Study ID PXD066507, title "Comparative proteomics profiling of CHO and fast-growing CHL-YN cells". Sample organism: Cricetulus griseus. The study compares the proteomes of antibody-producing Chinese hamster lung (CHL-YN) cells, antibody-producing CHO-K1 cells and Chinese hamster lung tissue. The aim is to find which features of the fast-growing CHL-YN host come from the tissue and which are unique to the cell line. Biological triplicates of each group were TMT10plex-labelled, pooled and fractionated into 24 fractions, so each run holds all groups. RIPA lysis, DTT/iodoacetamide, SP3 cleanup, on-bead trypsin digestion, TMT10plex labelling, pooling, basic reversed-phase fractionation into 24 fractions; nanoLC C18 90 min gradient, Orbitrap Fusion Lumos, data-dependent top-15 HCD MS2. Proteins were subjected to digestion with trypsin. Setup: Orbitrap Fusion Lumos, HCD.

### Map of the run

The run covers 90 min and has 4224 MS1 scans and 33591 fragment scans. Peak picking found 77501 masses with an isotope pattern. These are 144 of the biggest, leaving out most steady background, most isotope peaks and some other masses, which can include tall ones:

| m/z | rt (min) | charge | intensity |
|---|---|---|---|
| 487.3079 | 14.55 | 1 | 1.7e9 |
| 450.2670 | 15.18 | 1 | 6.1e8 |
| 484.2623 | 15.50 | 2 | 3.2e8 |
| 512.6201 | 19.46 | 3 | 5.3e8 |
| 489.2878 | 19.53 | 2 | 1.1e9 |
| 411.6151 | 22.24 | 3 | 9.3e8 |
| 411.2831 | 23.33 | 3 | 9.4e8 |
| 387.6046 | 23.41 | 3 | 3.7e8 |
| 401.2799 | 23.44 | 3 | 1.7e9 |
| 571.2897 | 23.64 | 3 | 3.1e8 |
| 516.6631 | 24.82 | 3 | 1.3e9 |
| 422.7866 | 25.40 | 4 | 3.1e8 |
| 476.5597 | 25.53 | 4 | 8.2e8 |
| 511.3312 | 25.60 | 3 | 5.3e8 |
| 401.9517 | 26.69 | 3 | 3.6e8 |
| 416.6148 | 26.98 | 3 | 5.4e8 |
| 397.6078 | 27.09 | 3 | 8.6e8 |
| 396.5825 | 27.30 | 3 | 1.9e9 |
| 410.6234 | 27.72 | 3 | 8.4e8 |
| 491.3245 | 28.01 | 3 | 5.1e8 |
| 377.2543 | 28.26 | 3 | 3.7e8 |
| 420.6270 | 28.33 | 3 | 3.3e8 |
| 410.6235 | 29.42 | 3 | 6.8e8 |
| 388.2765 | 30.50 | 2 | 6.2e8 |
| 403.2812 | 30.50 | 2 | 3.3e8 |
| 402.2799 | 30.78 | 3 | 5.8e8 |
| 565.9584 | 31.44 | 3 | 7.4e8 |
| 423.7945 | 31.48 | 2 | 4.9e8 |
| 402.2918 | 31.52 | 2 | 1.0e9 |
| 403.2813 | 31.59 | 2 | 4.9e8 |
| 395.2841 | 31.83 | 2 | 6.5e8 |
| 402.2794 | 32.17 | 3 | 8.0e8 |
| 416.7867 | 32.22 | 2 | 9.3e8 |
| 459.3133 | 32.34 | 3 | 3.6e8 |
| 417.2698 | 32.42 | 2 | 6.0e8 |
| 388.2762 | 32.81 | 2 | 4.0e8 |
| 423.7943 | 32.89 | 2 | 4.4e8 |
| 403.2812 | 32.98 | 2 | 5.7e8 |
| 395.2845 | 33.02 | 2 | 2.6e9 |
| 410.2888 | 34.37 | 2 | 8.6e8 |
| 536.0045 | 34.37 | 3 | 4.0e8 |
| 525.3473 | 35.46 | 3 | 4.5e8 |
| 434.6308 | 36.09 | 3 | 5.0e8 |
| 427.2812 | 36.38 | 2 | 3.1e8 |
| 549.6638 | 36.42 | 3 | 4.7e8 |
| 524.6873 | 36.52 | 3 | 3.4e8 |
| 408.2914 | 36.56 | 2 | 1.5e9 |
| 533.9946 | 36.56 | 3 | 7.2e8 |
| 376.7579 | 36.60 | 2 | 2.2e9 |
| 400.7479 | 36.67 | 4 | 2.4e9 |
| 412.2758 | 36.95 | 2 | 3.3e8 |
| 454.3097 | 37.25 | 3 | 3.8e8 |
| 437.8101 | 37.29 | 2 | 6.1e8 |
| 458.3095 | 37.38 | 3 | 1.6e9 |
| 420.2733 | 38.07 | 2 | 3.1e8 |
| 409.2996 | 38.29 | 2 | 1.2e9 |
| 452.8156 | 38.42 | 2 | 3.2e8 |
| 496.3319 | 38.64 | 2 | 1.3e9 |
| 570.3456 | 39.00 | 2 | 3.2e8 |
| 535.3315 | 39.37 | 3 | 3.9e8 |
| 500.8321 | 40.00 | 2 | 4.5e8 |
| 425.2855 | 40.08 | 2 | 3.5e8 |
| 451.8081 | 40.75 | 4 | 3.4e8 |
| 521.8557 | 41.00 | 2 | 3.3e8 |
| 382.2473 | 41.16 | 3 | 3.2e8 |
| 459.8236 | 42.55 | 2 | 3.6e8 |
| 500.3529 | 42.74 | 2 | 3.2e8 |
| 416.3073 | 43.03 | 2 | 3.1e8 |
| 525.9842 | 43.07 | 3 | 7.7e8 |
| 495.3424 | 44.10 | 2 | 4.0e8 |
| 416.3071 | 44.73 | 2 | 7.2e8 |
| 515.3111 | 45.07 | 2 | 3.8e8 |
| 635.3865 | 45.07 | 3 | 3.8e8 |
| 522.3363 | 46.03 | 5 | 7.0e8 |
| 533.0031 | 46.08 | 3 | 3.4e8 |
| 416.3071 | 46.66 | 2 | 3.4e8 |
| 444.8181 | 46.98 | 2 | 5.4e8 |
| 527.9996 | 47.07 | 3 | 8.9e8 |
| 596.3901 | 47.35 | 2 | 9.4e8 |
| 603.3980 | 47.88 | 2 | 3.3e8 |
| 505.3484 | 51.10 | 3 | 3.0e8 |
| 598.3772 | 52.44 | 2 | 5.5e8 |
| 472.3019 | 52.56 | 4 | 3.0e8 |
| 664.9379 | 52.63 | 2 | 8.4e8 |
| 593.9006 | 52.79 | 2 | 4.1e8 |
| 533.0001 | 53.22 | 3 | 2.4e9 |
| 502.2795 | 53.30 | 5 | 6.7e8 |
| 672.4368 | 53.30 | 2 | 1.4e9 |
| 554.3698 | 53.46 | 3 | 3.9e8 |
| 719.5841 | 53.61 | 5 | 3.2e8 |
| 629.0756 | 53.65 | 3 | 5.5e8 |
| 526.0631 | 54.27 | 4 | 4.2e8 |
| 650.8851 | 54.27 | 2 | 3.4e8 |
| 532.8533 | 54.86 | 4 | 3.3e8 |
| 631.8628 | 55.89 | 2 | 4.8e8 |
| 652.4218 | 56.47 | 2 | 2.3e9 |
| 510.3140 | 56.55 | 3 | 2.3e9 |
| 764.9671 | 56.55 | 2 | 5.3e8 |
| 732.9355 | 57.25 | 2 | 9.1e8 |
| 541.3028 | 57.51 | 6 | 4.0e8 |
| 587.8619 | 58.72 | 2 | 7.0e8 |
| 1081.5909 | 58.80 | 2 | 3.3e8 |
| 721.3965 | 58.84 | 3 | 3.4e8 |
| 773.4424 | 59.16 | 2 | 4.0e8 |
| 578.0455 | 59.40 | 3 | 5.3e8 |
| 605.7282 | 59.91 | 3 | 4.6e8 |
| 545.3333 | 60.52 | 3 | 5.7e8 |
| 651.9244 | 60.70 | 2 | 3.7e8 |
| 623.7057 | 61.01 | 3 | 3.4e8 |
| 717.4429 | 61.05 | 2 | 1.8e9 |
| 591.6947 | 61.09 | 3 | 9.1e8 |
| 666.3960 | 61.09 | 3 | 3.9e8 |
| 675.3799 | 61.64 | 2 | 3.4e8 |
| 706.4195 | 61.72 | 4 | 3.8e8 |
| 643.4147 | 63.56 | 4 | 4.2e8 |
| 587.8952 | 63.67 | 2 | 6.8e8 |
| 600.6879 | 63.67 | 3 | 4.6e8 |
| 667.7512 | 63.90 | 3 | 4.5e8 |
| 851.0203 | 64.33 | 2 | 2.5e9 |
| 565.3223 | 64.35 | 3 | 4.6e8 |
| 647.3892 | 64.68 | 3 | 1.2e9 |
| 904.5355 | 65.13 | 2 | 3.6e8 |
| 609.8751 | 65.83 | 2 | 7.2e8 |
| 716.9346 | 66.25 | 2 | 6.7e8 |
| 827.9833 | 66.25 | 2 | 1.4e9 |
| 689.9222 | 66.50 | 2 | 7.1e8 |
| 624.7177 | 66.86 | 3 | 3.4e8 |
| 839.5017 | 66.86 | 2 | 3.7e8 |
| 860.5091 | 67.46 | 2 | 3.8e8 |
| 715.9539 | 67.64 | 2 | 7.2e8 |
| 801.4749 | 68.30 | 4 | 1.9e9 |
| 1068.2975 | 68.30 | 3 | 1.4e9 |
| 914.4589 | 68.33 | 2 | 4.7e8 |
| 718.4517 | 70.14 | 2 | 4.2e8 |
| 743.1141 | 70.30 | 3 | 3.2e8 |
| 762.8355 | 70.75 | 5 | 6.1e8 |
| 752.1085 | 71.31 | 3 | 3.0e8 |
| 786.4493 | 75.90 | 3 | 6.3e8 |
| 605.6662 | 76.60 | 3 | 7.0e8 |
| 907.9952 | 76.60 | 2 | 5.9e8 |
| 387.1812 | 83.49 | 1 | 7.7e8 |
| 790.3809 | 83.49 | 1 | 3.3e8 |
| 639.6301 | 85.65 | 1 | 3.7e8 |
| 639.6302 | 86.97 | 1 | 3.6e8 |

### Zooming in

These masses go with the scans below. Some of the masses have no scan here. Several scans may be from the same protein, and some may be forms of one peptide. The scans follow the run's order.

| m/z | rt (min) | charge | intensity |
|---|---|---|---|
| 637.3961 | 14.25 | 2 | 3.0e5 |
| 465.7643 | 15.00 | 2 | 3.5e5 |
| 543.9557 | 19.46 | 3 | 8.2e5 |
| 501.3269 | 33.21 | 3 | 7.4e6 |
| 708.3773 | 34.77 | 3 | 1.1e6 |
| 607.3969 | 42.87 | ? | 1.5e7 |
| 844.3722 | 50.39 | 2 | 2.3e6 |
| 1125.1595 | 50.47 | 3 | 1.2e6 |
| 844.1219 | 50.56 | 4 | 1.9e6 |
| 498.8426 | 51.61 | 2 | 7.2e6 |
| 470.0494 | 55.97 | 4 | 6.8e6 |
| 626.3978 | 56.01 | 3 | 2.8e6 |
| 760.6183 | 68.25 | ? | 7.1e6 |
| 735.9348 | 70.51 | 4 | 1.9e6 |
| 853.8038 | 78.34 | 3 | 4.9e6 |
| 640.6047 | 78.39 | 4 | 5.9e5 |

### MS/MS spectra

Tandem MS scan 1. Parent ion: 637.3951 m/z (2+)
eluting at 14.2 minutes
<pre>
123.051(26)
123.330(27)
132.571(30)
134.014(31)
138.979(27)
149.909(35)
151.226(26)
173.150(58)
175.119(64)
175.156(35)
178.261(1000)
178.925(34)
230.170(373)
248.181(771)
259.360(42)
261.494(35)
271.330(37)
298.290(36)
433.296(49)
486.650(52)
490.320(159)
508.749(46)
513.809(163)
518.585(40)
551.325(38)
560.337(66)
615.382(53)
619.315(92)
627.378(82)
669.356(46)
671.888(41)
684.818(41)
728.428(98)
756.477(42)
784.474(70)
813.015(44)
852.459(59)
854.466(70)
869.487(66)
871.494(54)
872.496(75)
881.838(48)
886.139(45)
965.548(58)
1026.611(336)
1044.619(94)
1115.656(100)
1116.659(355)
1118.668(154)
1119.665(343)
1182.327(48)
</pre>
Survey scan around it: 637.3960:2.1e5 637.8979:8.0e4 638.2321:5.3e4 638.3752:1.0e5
Annotation: nothing assigned
Peptide: none found

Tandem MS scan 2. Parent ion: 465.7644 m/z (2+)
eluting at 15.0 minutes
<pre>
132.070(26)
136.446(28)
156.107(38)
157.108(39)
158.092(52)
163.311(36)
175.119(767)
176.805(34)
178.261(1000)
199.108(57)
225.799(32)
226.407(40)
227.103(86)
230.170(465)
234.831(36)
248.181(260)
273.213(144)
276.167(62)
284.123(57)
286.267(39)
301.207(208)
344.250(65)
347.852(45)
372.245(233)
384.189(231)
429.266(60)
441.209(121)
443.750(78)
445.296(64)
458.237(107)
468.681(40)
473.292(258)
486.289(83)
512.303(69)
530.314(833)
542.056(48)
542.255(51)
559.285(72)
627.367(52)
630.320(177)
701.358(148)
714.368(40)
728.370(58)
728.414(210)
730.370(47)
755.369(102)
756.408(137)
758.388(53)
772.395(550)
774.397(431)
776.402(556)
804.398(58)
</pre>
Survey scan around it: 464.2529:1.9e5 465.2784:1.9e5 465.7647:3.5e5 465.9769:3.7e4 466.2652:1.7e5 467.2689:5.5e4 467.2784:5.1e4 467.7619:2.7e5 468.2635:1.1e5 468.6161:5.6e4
Annotation: y1-H2O = 157.108, y1-NH3 = 158.092, y1 = 175.119, PE-CO internal = 199.108, PE internal = 227.103, intact tag = 230.170, a1 = 273.213, GPE internal = 284.123, b1 = 301.207, a2 = 344.250, b2 = 372.245, y3-NH3 = 384.189, y4-NH3 = 441.209, a3 = 445.296, y4 = 458.237, b3 = 473.292, b4-H2O = 512.303, b4 = 530.314, y5-NH3 = 542.255, y5 = 559.285, b5 = 627.367, y6 = 630.320, a6 = 728.414, b6 = 756.408
Peptide: [+229.1629]-AATGPER
Conf.: near certain, 99%
Protein: LOW QUALITY PROTEIN: retrotransposon-derived protein PEG10 isoform X2 (Peg10, A0A9J7HAH7)

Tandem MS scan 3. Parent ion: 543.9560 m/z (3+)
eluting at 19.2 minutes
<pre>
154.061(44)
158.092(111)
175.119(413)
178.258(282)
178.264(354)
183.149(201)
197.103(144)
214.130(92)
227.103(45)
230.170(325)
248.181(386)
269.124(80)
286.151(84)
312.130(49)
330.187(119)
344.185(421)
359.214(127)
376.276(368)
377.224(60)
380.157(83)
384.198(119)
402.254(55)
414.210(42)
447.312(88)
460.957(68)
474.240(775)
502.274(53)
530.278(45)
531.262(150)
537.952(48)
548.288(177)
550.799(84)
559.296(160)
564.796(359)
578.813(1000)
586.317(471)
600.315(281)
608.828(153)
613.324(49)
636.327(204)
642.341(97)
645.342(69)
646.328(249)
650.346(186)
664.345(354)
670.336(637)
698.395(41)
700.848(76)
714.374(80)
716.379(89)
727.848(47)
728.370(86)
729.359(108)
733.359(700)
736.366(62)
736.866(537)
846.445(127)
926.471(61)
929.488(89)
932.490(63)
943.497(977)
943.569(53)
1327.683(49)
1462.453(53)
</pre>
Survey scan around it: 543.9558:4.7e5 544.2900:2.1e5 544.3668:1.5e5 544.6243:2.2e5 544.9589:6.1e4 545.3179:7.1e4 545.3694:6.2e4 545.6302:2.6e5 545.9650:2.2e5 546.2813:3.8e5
Annotation: y1-NH3 = 158.092, y1 = 175.119, GR internal = 214.130, intact tag = 230.170, y2-NH3 = 286.151, b4 2+ = 344.185, b1 = 359.214, b5-NH3 2+ = 384.198, y3-NH3 = 414.210, b2 = 474.240, y4 = 502.274, b3 = 531.262, prec-H2O 3+ = 537.952, y5 = 559.296, b9 2+ = 564.796, y11 2+ = 578.813, b10 2+ = 600.315, y12 2+ = 636.327, y6 = 646.328, b11 2+ = 664.345, b4-NH3 = 670.336, b12 2+ = 728.370, y7 = 733.359, y8 = 846.445, y9-NH3 = 926.471, y9 = 943.497, b11 = 1327.683
Peptide: [+229.1629]-EDGRPISSGAQQR
Conf.: near certain, 99%
Protein: Basement membrane-specific heparan sulfate proteoglycan core protein (Hspg2, A0A8C2N3A8)

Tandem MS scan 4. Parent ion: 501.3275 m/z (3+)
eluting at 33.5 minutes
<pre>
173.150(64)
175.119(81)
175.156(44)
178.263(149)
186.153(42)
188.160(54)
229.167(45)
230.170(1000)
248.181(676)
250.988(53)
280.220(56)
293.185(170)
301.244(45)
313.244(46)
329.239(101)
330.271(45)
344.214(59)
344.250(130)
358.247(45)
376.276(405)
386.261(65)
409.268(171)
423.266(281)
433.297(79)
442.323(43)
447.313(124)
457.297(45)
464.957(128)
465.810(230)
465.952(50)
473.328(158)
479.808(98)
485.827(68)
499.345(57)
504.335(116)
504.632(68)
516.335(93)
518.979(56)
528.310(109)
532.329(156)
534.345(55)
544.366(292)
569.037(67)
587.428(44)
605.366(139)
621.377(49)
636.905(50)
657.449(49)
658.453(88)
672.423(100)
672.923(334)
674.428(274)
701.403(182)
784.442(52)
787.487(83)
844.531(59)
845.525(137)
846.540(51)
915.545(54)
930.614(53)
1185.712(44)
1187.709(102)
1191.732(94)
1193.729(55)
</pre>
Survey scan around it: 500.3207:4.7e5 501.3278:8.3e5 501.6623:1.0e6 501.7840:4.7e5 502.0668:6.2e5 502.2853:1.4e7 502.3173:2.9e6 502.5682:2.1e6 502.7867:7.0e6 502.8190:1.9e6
Annotation: intact tag = 230.170, y1 = 376.276, b4 2+ = 423.266, y2 = 447.313, b5 2+ = 479.808, y3 = 544.366, b1 = 587.428, y4 = 657.449, b4 = 845.525, y7 = 915.545
Peptide: [+229.1629]-K[+229.1629]SGNLPAK[+229.1629]
Conf.: near certain, 99%
Protein: Proliferation marker protein Ki-67 isoform X4 (Mki67, A0A9J7JL39)

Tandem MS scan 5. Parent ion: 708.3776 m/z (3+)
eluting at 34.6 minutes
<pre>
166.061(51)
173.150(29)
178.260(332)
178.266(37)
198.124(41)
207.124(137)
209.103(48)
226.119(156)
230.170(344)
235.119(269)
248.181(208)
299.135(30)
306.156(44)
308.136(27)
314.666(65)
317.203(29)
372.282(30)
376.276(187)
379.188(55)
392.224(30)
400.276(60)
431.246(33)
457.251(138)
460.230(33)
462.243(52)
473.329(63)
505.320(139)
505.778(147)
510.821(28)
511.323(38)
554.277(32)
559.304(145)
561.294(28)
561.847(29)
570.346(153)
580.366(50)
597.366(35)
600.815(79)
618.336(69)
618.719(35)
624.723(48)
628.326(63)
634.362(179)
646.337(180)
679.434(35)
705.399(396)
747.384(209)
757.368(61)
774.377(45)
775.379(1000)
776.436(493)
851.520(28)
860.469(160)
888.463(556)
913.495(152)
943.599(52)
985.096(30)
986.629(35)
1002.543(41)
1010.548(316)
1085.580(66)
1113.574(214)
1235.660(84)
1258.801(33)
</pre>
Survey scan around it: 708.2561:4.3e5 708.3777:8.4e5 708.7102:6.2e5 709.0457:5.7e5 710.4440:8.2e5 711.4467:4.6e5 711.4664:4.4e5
Annotation: PQ-CO internal = 198.124, PH-CO internal = 207.124, HA internal = 209.103, PQ internal = 226.119, intact tag = 230.170, PH internal = 235.119, PHA internal = 306.156, b1 = 317.203, y1 = 376.276, b3 = 431.246, y6 2+ = 457.251, PQPH internal = 460.230, y2 = 505.320, y7 2+ = 505.778, b4 = 559.304, y8-NH3 2+ = 561.294, y9 2+ = 618.336, b5-H2O = 628.326, y3 = 634.362, b5 = 646.337, y4 = 705.399, a6 = 747.384, b6-H2O = 757.368, b6 = 775.379, y5 = 776.436, a7 = 860.469, b7 = 888.463, y6 = 913.495, y7 = 1010.548, a9 = 1085.580, b9 = 1113.574, y9 = 1235.660
Peptide: [+229.1629]-SGGQSEIPQPHAAEEK[+229.1629]
Conf.: near certain, 99%
Protein: Proliferation marker protein Ki-67 isoform X4 (Mki67, A0A9J7JL39)

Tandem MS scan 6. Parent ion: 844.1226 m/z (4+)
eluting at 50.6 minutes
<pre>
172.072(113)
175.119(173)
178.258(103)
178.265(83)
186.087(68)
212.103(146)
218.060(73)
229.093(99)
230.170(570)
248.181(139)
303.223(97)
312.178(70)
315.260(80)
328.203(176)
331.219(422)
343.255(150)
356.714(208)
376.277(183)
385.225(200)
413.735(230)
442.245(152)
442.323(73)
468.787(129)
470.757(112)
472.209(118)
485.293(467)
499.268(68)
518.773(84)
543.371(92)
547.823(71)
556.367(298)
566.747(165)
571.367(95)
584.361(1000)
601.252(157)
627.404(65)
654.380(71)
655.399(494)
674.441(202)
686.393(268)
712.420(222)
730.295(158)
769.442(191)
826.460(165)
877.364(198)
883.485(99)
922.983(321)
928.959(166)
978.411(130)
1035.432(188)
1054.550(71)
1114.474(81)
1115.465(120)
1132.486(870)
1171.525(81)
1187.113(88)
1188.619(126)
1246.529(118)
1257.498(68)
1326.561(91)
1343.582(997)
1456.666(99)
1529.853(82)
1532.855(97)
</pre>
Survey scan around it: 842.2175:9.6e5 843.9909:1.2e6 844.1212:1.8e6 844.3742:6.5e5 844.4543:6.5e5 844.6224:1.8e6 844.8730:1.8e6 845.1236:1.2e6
Annotation: GGG internal = 172.072, y1 = 175.119, AGG internal = 186.087, PN internal = 212.103, GC[+57.0215] internal = 218.060, GGGG internal = 229.093, intact tag = 230.170, a1 = 303.223, y2 = 312.178, b1 = 331.219, y3 = 472.209, b3 = 485.293, a4 = 556.367, y9 2+ = 566.747, b4 = 584.361, y4 = 601.252, a5 = 627.404, b5 = 655.399, b6 = 712.420, y5 = 730.295, b7 = 769.442, b8 = 826.460, y6 = 877.364, b9 = 883.485, y7 = 978.411, y8 = 1035.432, b12 = 1054.550, y9-H2O = 1114.474, y9-NH3 = 1115.465, y9 = 1132.486, y10 = 1246.529, y11-NH3 = 1326.561, y11 = 1343.582, y12 = 1456.666
Peptide: [+229.1629]-TPGVAGGGGGGGAADDGGC[+57.0215]GC[+57.0215]LPNPGTFEEC[+57.0215]HR
Conf.: near certain, 99%
Protein: Translocase of outer mitochondrial membrane 40 (A0A8C2M1E3)

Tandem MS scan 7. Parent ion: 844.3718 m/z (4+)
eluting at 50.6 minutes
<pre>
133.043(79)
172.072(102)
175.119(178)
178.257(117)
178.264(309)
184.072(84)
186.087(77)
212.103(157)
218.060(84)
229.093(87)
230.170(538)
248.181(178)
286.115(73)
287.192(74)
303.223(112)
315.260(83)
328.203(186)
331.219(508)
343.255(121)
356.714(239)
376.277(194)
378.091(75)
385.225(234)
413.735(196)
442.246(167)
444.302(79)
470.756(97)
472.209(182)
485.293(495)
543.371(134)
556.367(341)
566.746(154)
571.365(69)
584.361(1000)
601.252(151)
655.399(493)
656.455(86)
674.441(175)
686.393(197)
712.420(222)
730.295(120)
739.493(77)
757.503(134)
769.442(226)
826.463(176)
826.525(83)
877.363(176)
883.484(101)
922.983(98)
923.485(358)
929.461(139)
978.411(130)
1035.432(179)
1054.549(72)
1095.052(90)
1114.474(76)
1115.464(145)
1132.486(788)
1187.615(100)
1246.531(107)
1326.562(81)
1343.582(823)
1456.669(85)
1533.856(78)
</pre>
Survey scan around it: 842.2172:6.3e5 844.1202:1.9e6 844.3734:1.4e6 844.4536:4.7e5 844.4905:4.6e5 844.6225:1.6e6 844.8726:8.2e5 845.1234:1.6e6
Annotation: imm. C(cam) = 133.043, GGG internal = 172.072, y1 = 175.119, AGG internal = 186.087, PN internal = 212.103, GC[+57.0215] internal = 218.060, GGGG internal = 229.093, intact tag = 230.170, a1 = 303.223, b1 = 331.219, C[+57.0215]GC[+57.0215] internal = 378.091, y3 = 472.209, b3 = 485.293, a4 = 556.367, y9 2+ = 566.746, b4 = 584.361, y4 = 601.252, b5 = 655.399, b6 = 712.420, y5 = 730.295, b7 = 769.442, b8 = 826.463, y6 = 877.363, b9 = 883.484, y7 = 978.411, y8 = 1035.432, b12 = 1054.549, y9-H2O = 1114.474, y9-NH3 = 1115.464, y9 = 1132.486, y10 = 1246.531, y11-NH3 = 1326.562, y11 = 1343.582, y12 = 1456.669
Peptide: [+229.1629]-TPGVAGGGGGGGAADDGGC[+57.0215]GC[+57.0215]LPNPGTFEEC[+57.0215]HR as its M+1 isotope
Conf.: near certain, 99%
Protein: Translocase of outer mitochondrial membrane 40 (A0A8C2M1E3)

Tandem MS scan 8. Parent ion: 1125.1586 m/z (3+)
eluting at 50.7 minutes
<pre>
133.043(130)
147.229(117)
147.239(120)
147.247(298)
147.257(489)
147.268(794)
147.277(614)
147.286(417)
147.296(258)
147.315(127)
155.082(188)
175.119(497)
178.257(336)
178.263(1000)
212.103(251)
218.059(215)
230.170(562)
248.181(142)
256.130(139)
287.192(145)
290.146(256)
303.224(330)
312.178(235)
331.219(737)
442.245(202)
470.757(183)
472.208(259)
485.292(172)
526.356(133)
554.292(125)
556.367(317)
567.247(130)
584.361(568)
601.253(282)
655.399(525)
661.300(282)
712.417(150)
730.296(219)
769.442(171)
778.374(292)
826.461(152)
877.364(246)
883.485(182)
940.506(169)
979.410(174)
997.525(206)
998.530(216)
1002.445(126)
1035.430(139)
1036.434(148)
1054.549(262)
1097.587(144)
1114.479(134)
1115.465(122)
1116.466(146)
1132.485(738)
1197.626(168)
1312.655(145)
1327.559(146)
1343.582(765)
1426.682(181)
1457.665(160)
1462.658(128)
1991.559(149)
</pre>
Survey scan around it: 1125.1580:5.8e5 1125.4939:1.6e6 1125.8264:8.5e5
Same neutral mass as scan 6, in a different charge state and at about the same time. The peaks in common include that scan's y2, y3, y4, y5, y6, y8, y9 and y11.
Annotation: imm. C(cam) = 133.043, PG internal = 155.082, y1 = 175.119, PN internal = 212.103, GC[+57.0215] internal = 218.059, intact tag = 230.170, PGT internal = 256.130, a1 = 303.224, y2 = 312.178, b1 = 331.219, y3 = 472.208, b3 = 485.292, a4 = 556.367, b4 = 584.361, y4 = 601.253, b5 = 655.399, b6 = 712.417, y5 = 730.296, b7 = 769.442, b8 = 826.461, y6 = 877.364, b9 = 883.485, b10 = 940.506, b11 = 997.525, b11 iso1 = 998.530, y8 = 1035.430, y8 iso1 = 1036.434, b12 = 1054.549, y9-H2O = 1114.479, y9-NH3 = 1115.465, y9-NH3 iso1 = 1116.466, y9 = 1132.485, y11 = 1343.582, b16 = 1426.682
Peptide: [+229.1629]-TPGVAGGGGGGGAADDGGC[+57.0215]GC[+57.0215]LPNPGTFEEC[+57.0215]HR
Conf.: near certain, 99%
Protein: Translocase of outer mitochondrial membrane 40 (A0A8C2M1E3)

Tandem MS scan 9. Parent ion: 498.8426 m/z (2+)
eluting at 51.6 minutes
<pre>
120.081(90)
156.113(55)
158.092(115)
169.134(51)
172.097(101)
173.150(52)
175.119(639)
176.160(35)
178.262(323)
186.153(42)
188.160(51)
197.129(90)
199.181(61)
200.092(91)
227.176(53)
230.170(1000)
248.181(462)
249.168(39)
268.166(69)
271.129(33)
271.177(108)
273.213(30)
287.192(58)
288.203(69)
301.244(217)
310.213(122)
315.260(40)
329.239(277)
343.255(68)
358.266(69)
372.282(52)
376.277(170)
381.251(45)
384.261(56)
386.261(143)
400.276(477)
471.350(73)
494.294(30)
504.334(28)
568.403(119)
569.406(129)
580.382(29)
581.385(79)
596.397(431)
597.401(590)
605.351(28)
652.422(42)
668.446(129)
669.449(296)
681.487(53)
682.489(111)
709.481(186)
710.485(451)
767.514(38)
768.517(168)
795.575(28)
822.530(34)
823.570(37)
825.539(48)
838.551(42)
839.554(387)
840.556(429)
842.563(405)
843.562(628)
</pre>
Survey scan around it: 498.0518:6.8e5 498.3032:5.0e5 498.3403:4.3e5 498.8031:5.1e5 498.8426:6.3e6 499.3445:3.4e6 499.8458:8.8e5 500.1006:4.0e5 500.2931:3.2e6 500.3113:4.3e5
Annotation: y1-NH3 = 158.092, y1 = 175.119, intact tag = 230.170, APV internal = 268.166, y2-NH3 = 271.177, y2 = 288.203, a1 = 301.244, PVL internal = 310.213, b1 = 329.239, a2 = 372.282, APVL internal = 381.251, y3-NH3 = 384.261, b2 = 400.276, a4 = 568.403, y5-NH3 = 580.382, b4 = 596.397, y6 = 668.446, a5 = 681.487, b5 = 709.481
Peptide: [+229.1629]-VAPVLIR
Conf.: very likely, 95%
Protein: Glycylpeptide N-tetradecanoyltransferase (Nmt1, A0A8C2MNF6)

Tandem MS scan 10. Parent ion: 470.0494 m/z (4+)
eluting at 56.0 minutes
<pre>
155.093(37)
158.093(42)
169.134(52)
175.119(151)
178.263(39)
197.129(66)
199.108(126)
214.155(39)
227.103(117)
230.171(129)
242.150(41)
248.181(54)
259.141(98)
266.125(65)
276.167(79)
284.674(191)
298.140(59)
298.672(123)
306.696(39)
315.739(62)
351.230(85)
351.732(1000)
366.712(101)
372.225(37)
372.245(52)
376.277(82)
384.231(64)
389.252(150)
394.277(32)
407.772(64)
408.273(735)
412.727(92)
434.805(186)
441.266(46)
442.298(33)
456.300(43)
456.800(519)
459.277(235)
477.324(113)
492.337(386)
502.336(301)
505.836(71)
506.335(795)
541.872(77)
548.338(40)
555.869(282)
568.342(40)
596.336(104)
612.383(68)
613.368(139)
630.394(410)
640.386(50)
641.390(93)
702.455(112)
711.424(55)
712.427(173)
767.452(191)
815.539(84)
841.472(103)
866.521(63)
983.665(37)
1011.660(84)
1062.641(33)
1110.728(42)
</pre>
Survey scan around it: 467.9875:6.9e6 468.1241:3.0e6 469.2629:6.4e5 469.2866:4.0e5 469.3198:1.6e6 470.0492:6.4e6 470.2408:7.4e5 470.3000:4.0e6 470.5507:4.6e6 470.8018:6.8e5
Annotation: y1-NH3 = 158.093, PV-CO internal = 169.134, y1 = 175.119, PV internal = 197.129, QL-CO internal = 214.155, intact tag = 230.171, QL internal = 242.150, y2-NH3 = 259.141, HQ internal = 266.125, y2 = 276.167, y5-H2O 2+ = 306.696, b2 2+ = 351.732, y3-NH3 = 372.225, y6 2+ = 384.231, y3 = 389.252, b3 2+ = 408.273, b4 2+ = 456.800, y4 = 502.336, b5 2+ = 506.335, b6 2+ = 555.869, y5-H2O = 612.383, y5-NH3 = 613.368, y5 = 630.394, b2 = 702.455, y6 = 767.452, b3 = 815.539, y7 = 866.521, a5 = 983.665, b5 = 1011.660, y9 = 1062.641, b6 = 1110.728
Peptide: [+229.1629]-K[+229.1629]DIPVVHQLLTR
Conf.: near certain, 99%
Protein: Glycylpeptide N-tetradecanoyltransferase (Nmt1, A0A8C2MNF6)

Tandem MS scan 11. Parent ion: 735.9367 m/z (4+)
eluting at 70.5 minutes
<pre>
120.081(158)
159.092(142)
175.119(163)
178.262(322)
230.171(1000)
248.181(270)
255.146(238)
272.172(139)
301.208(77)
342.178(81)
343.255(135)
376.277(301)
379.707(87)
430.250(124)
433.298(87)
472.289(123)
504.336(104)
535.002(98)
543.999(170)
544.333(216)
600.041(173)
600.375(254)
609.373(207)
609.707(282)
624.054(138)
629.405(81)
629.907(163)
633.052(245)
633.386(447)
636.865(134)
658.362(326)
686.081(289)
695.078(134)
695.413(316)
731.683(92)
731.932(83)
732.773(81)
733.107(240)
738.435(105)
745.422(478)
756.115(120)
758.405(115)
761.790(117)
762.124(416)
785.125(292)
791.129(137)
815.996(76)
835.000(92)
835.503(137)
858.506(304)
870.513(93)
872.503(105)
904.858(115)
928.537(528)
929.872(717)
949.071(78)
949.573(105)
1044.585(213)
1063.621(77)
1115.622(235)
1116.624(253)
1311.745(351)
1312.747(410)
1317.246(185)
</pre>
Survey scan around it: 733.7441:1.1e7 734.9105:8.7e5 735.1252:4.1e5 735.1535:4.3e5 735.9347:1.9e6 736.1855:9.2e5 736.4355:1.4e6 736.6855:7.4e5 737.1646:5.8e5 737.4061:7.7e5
Annotation: imm. W = 159.092, y1 = 175.119, intact tag = 230.171, y2-NH3 = 255.146, y2 = 272.172, b1 = 301.208, y3-NH3 = 342.178, b2 = 430.250, y4 = 472.289, b8 3+ = 543.999, b8 3+ iso1 = 544.333, b10 3+ = 609.373, b10 3+ iso1 = 609.707, b11 3+ = 633.052, b11 3+ iso1 = 633.386, b7 2+ = 636.865, b4 = 658.362, b12 3+ = 695.078, b12 3+ iso1 = 695.413, prec-NH3 4+ = 731.683, prec-NH3 4+ iso1 = 731.932, b13 3+ = 732.773, y7 = 745.422, b14 3+ = 761.790, y13 2+ = 835.000, y13 2+ iso1 = 835.503, y8 = 858.506, b11 2+ = 949.071, b11 2+ iso1 = 949.573, y9 = 1044.585, y10 = 1115.622, y10 iso1 = 1116.624, y12 = 1311.745, y12 iso1 = 1312.747
Peptide: [+229.1629]-AELDK[+229.1629]QEK[+229.1629]PVAWLSSVLSPR
Conf.: near certain, 99%
Protein: Serine/threonine-protein kinase DCLK2 (I79_011199, G3HKH3)

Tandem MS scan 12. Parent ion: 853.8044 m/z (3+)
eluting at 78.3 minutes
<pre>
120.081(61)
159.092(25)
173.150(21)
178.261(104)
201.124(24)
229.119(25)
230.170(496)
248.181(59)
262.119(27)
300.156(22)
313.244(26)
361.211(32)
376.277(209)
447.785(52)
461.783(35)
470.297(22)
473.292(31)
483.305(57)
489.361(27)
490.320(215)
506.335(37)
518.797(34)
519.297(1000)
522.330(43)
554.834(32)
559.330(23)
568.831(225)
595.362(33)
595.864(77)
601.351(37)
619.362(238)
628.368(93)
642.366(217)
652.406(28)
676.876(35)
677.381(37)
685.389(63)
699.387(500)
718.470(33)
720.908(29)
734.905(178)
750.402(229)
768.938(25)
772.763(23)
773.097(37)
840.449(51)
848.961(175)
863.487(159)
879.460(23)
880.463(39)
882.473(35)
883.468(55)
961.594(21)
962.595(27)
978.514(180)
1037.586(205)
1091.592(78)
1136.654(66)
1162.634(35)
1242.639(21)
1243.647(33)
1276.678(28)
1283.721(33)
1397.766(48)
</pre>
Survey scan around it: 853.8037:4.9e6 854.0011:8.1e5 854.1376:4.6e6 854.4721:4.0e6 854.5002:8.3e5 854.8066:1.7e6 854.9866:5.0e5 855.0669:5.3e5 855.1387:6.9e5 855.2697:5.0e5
Annotation: imm. F = 120.081, LD-CO internal = 201.124, LD internal = 229.119, intact tag = 230.170, FN internal = 262.119, ALD internal = 300.156, b1 = 361.211, y1 = 376.277, b4 2+ = 461.783, y2-NH3 = 473.292, y2 = 490.320, b5 2+ = 519.297, b6 2+ = 568.831, y3-H2O = 601.351, y3 = 619.362, b7 2+ = 642.366, K[+229.1629]GFD internal = 677.381, b8 2+ = 699.387, b2 = 718.470, b9 2+ = 734.905, y4 = 750.402, b11-NH3 2+ = 840.449, b11 2+ = 848.961, y5 = 863.487, y6 = 978.514, b5 = 1037.586, y7 = 1091.592, b6 = 1136.654, y8 = 1162.634, y9 = 1276.678, b7 = 1283.721, b8 = 1397.766
Peptide: [+229.1629]-MK[+229.1629]GFDVFNALDLMENK[+229.1629]
Conf.: near certain, 99%
Protein: Glycylpeptide N-tetradecanoyltransferase (Nmt1, A0A8C2MNF6)

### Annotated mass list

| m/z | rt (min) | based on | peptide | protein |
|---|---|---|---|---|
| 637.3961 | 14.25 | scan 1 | unassigned | - |
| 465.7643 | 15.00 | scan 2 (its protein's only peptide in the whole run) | [+229.1629]-AATGPER | Peg10 (rests on one peptide) |
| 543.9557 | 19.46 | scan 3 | [+229.1629]-EDGRPISSGAQQR | Hspg2 |
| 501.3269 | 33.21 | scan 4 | [+229.1629]-K[+229.1629]SGNLPAK[+229.1629] | Mki67 |
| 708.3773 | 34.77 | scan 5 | [+229.1629]-SGGQSEIPQPHAAEEK[+229.1629] | Mki67 |
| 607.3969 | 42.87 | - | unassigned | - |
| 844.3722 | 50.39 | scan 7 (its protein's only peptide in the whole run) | [+229.1629]-TPGVAGGGGGGGAADDGGC[+57.0215]GC[+57.0215]LPNPGTFEEC[+57.0215]HR as its M+1 isotope | Translocase of outer mitochondrial membrane 40 (A0A8C2M1E3) (rests on one peptide) |
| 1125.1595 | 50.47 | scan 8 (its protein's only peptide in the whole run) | [+229.1629]-TPGVAGGGGGGGAADDGGC[+57.0215]GC[+57.0215]LPNPGTFEEC[+57.0215]HR | Translocase of outer mitochondrial membrane 40 (A0A8C2M1E3) (rests on one peptide) |
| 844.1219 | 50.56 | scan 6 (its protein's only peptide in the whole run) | [+229.1629]-TPGVAGGGGGGGAADDGGC[+57.0215]GC[+57.0215]LPNPGTFEEC[+57.0215]HR | Translocase of outer mitochondrial membrane 40 (A0A8C2M1E3) (rests on one peptide) |
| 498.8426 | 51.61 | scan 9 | [+229.1629]-VAPVLIR | Nmt1 |
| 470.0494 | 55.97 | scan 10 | [+229.1629]-K[+229.1629]DIPVVHQLLTR | Nmt1 |
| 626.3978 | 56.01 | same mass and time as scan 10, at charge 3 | [+229.1629]-K[+229.1629]DIPVVHQLLTR | Nmt1 |
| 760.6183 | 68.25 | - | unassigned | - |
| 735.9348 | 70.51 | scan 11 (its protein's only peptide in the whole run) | [+229.1629]-AELDK[+229.1629]QEK[+229.1629]PVAWLSSVLSPR | Serine/threonine-protein kinase DCLK2 (G3HKH3) (rests on one peptide) |
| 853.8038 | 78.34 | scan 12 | [+229.1629]-MK[+229.1629]GFDVFNALDLMENK[+229.1629] | Nmt1 |
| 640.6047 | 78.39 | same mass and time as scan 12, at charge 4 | [+229.1629]-MK[+229.1629]GFDVFNALDLMENK[+229.1629] | Nmt1 |

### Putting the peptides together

- Scans 4 and 5: 2 peptides of Proliferation marker protein Ki-67 isoform X4 (Mki67, A0A9J7JL39). These scans cover residues 579-586 and 3490-3505 of its 3583 residues.
- Scans 9, 10 and 12: 3 peptides of Glycylpeptide N-tetradecanoyltransferase (Nmt1, A0A8C2MNF6). These scans cover residues 258-264, 343-354 and 443-458 of its 495 residues.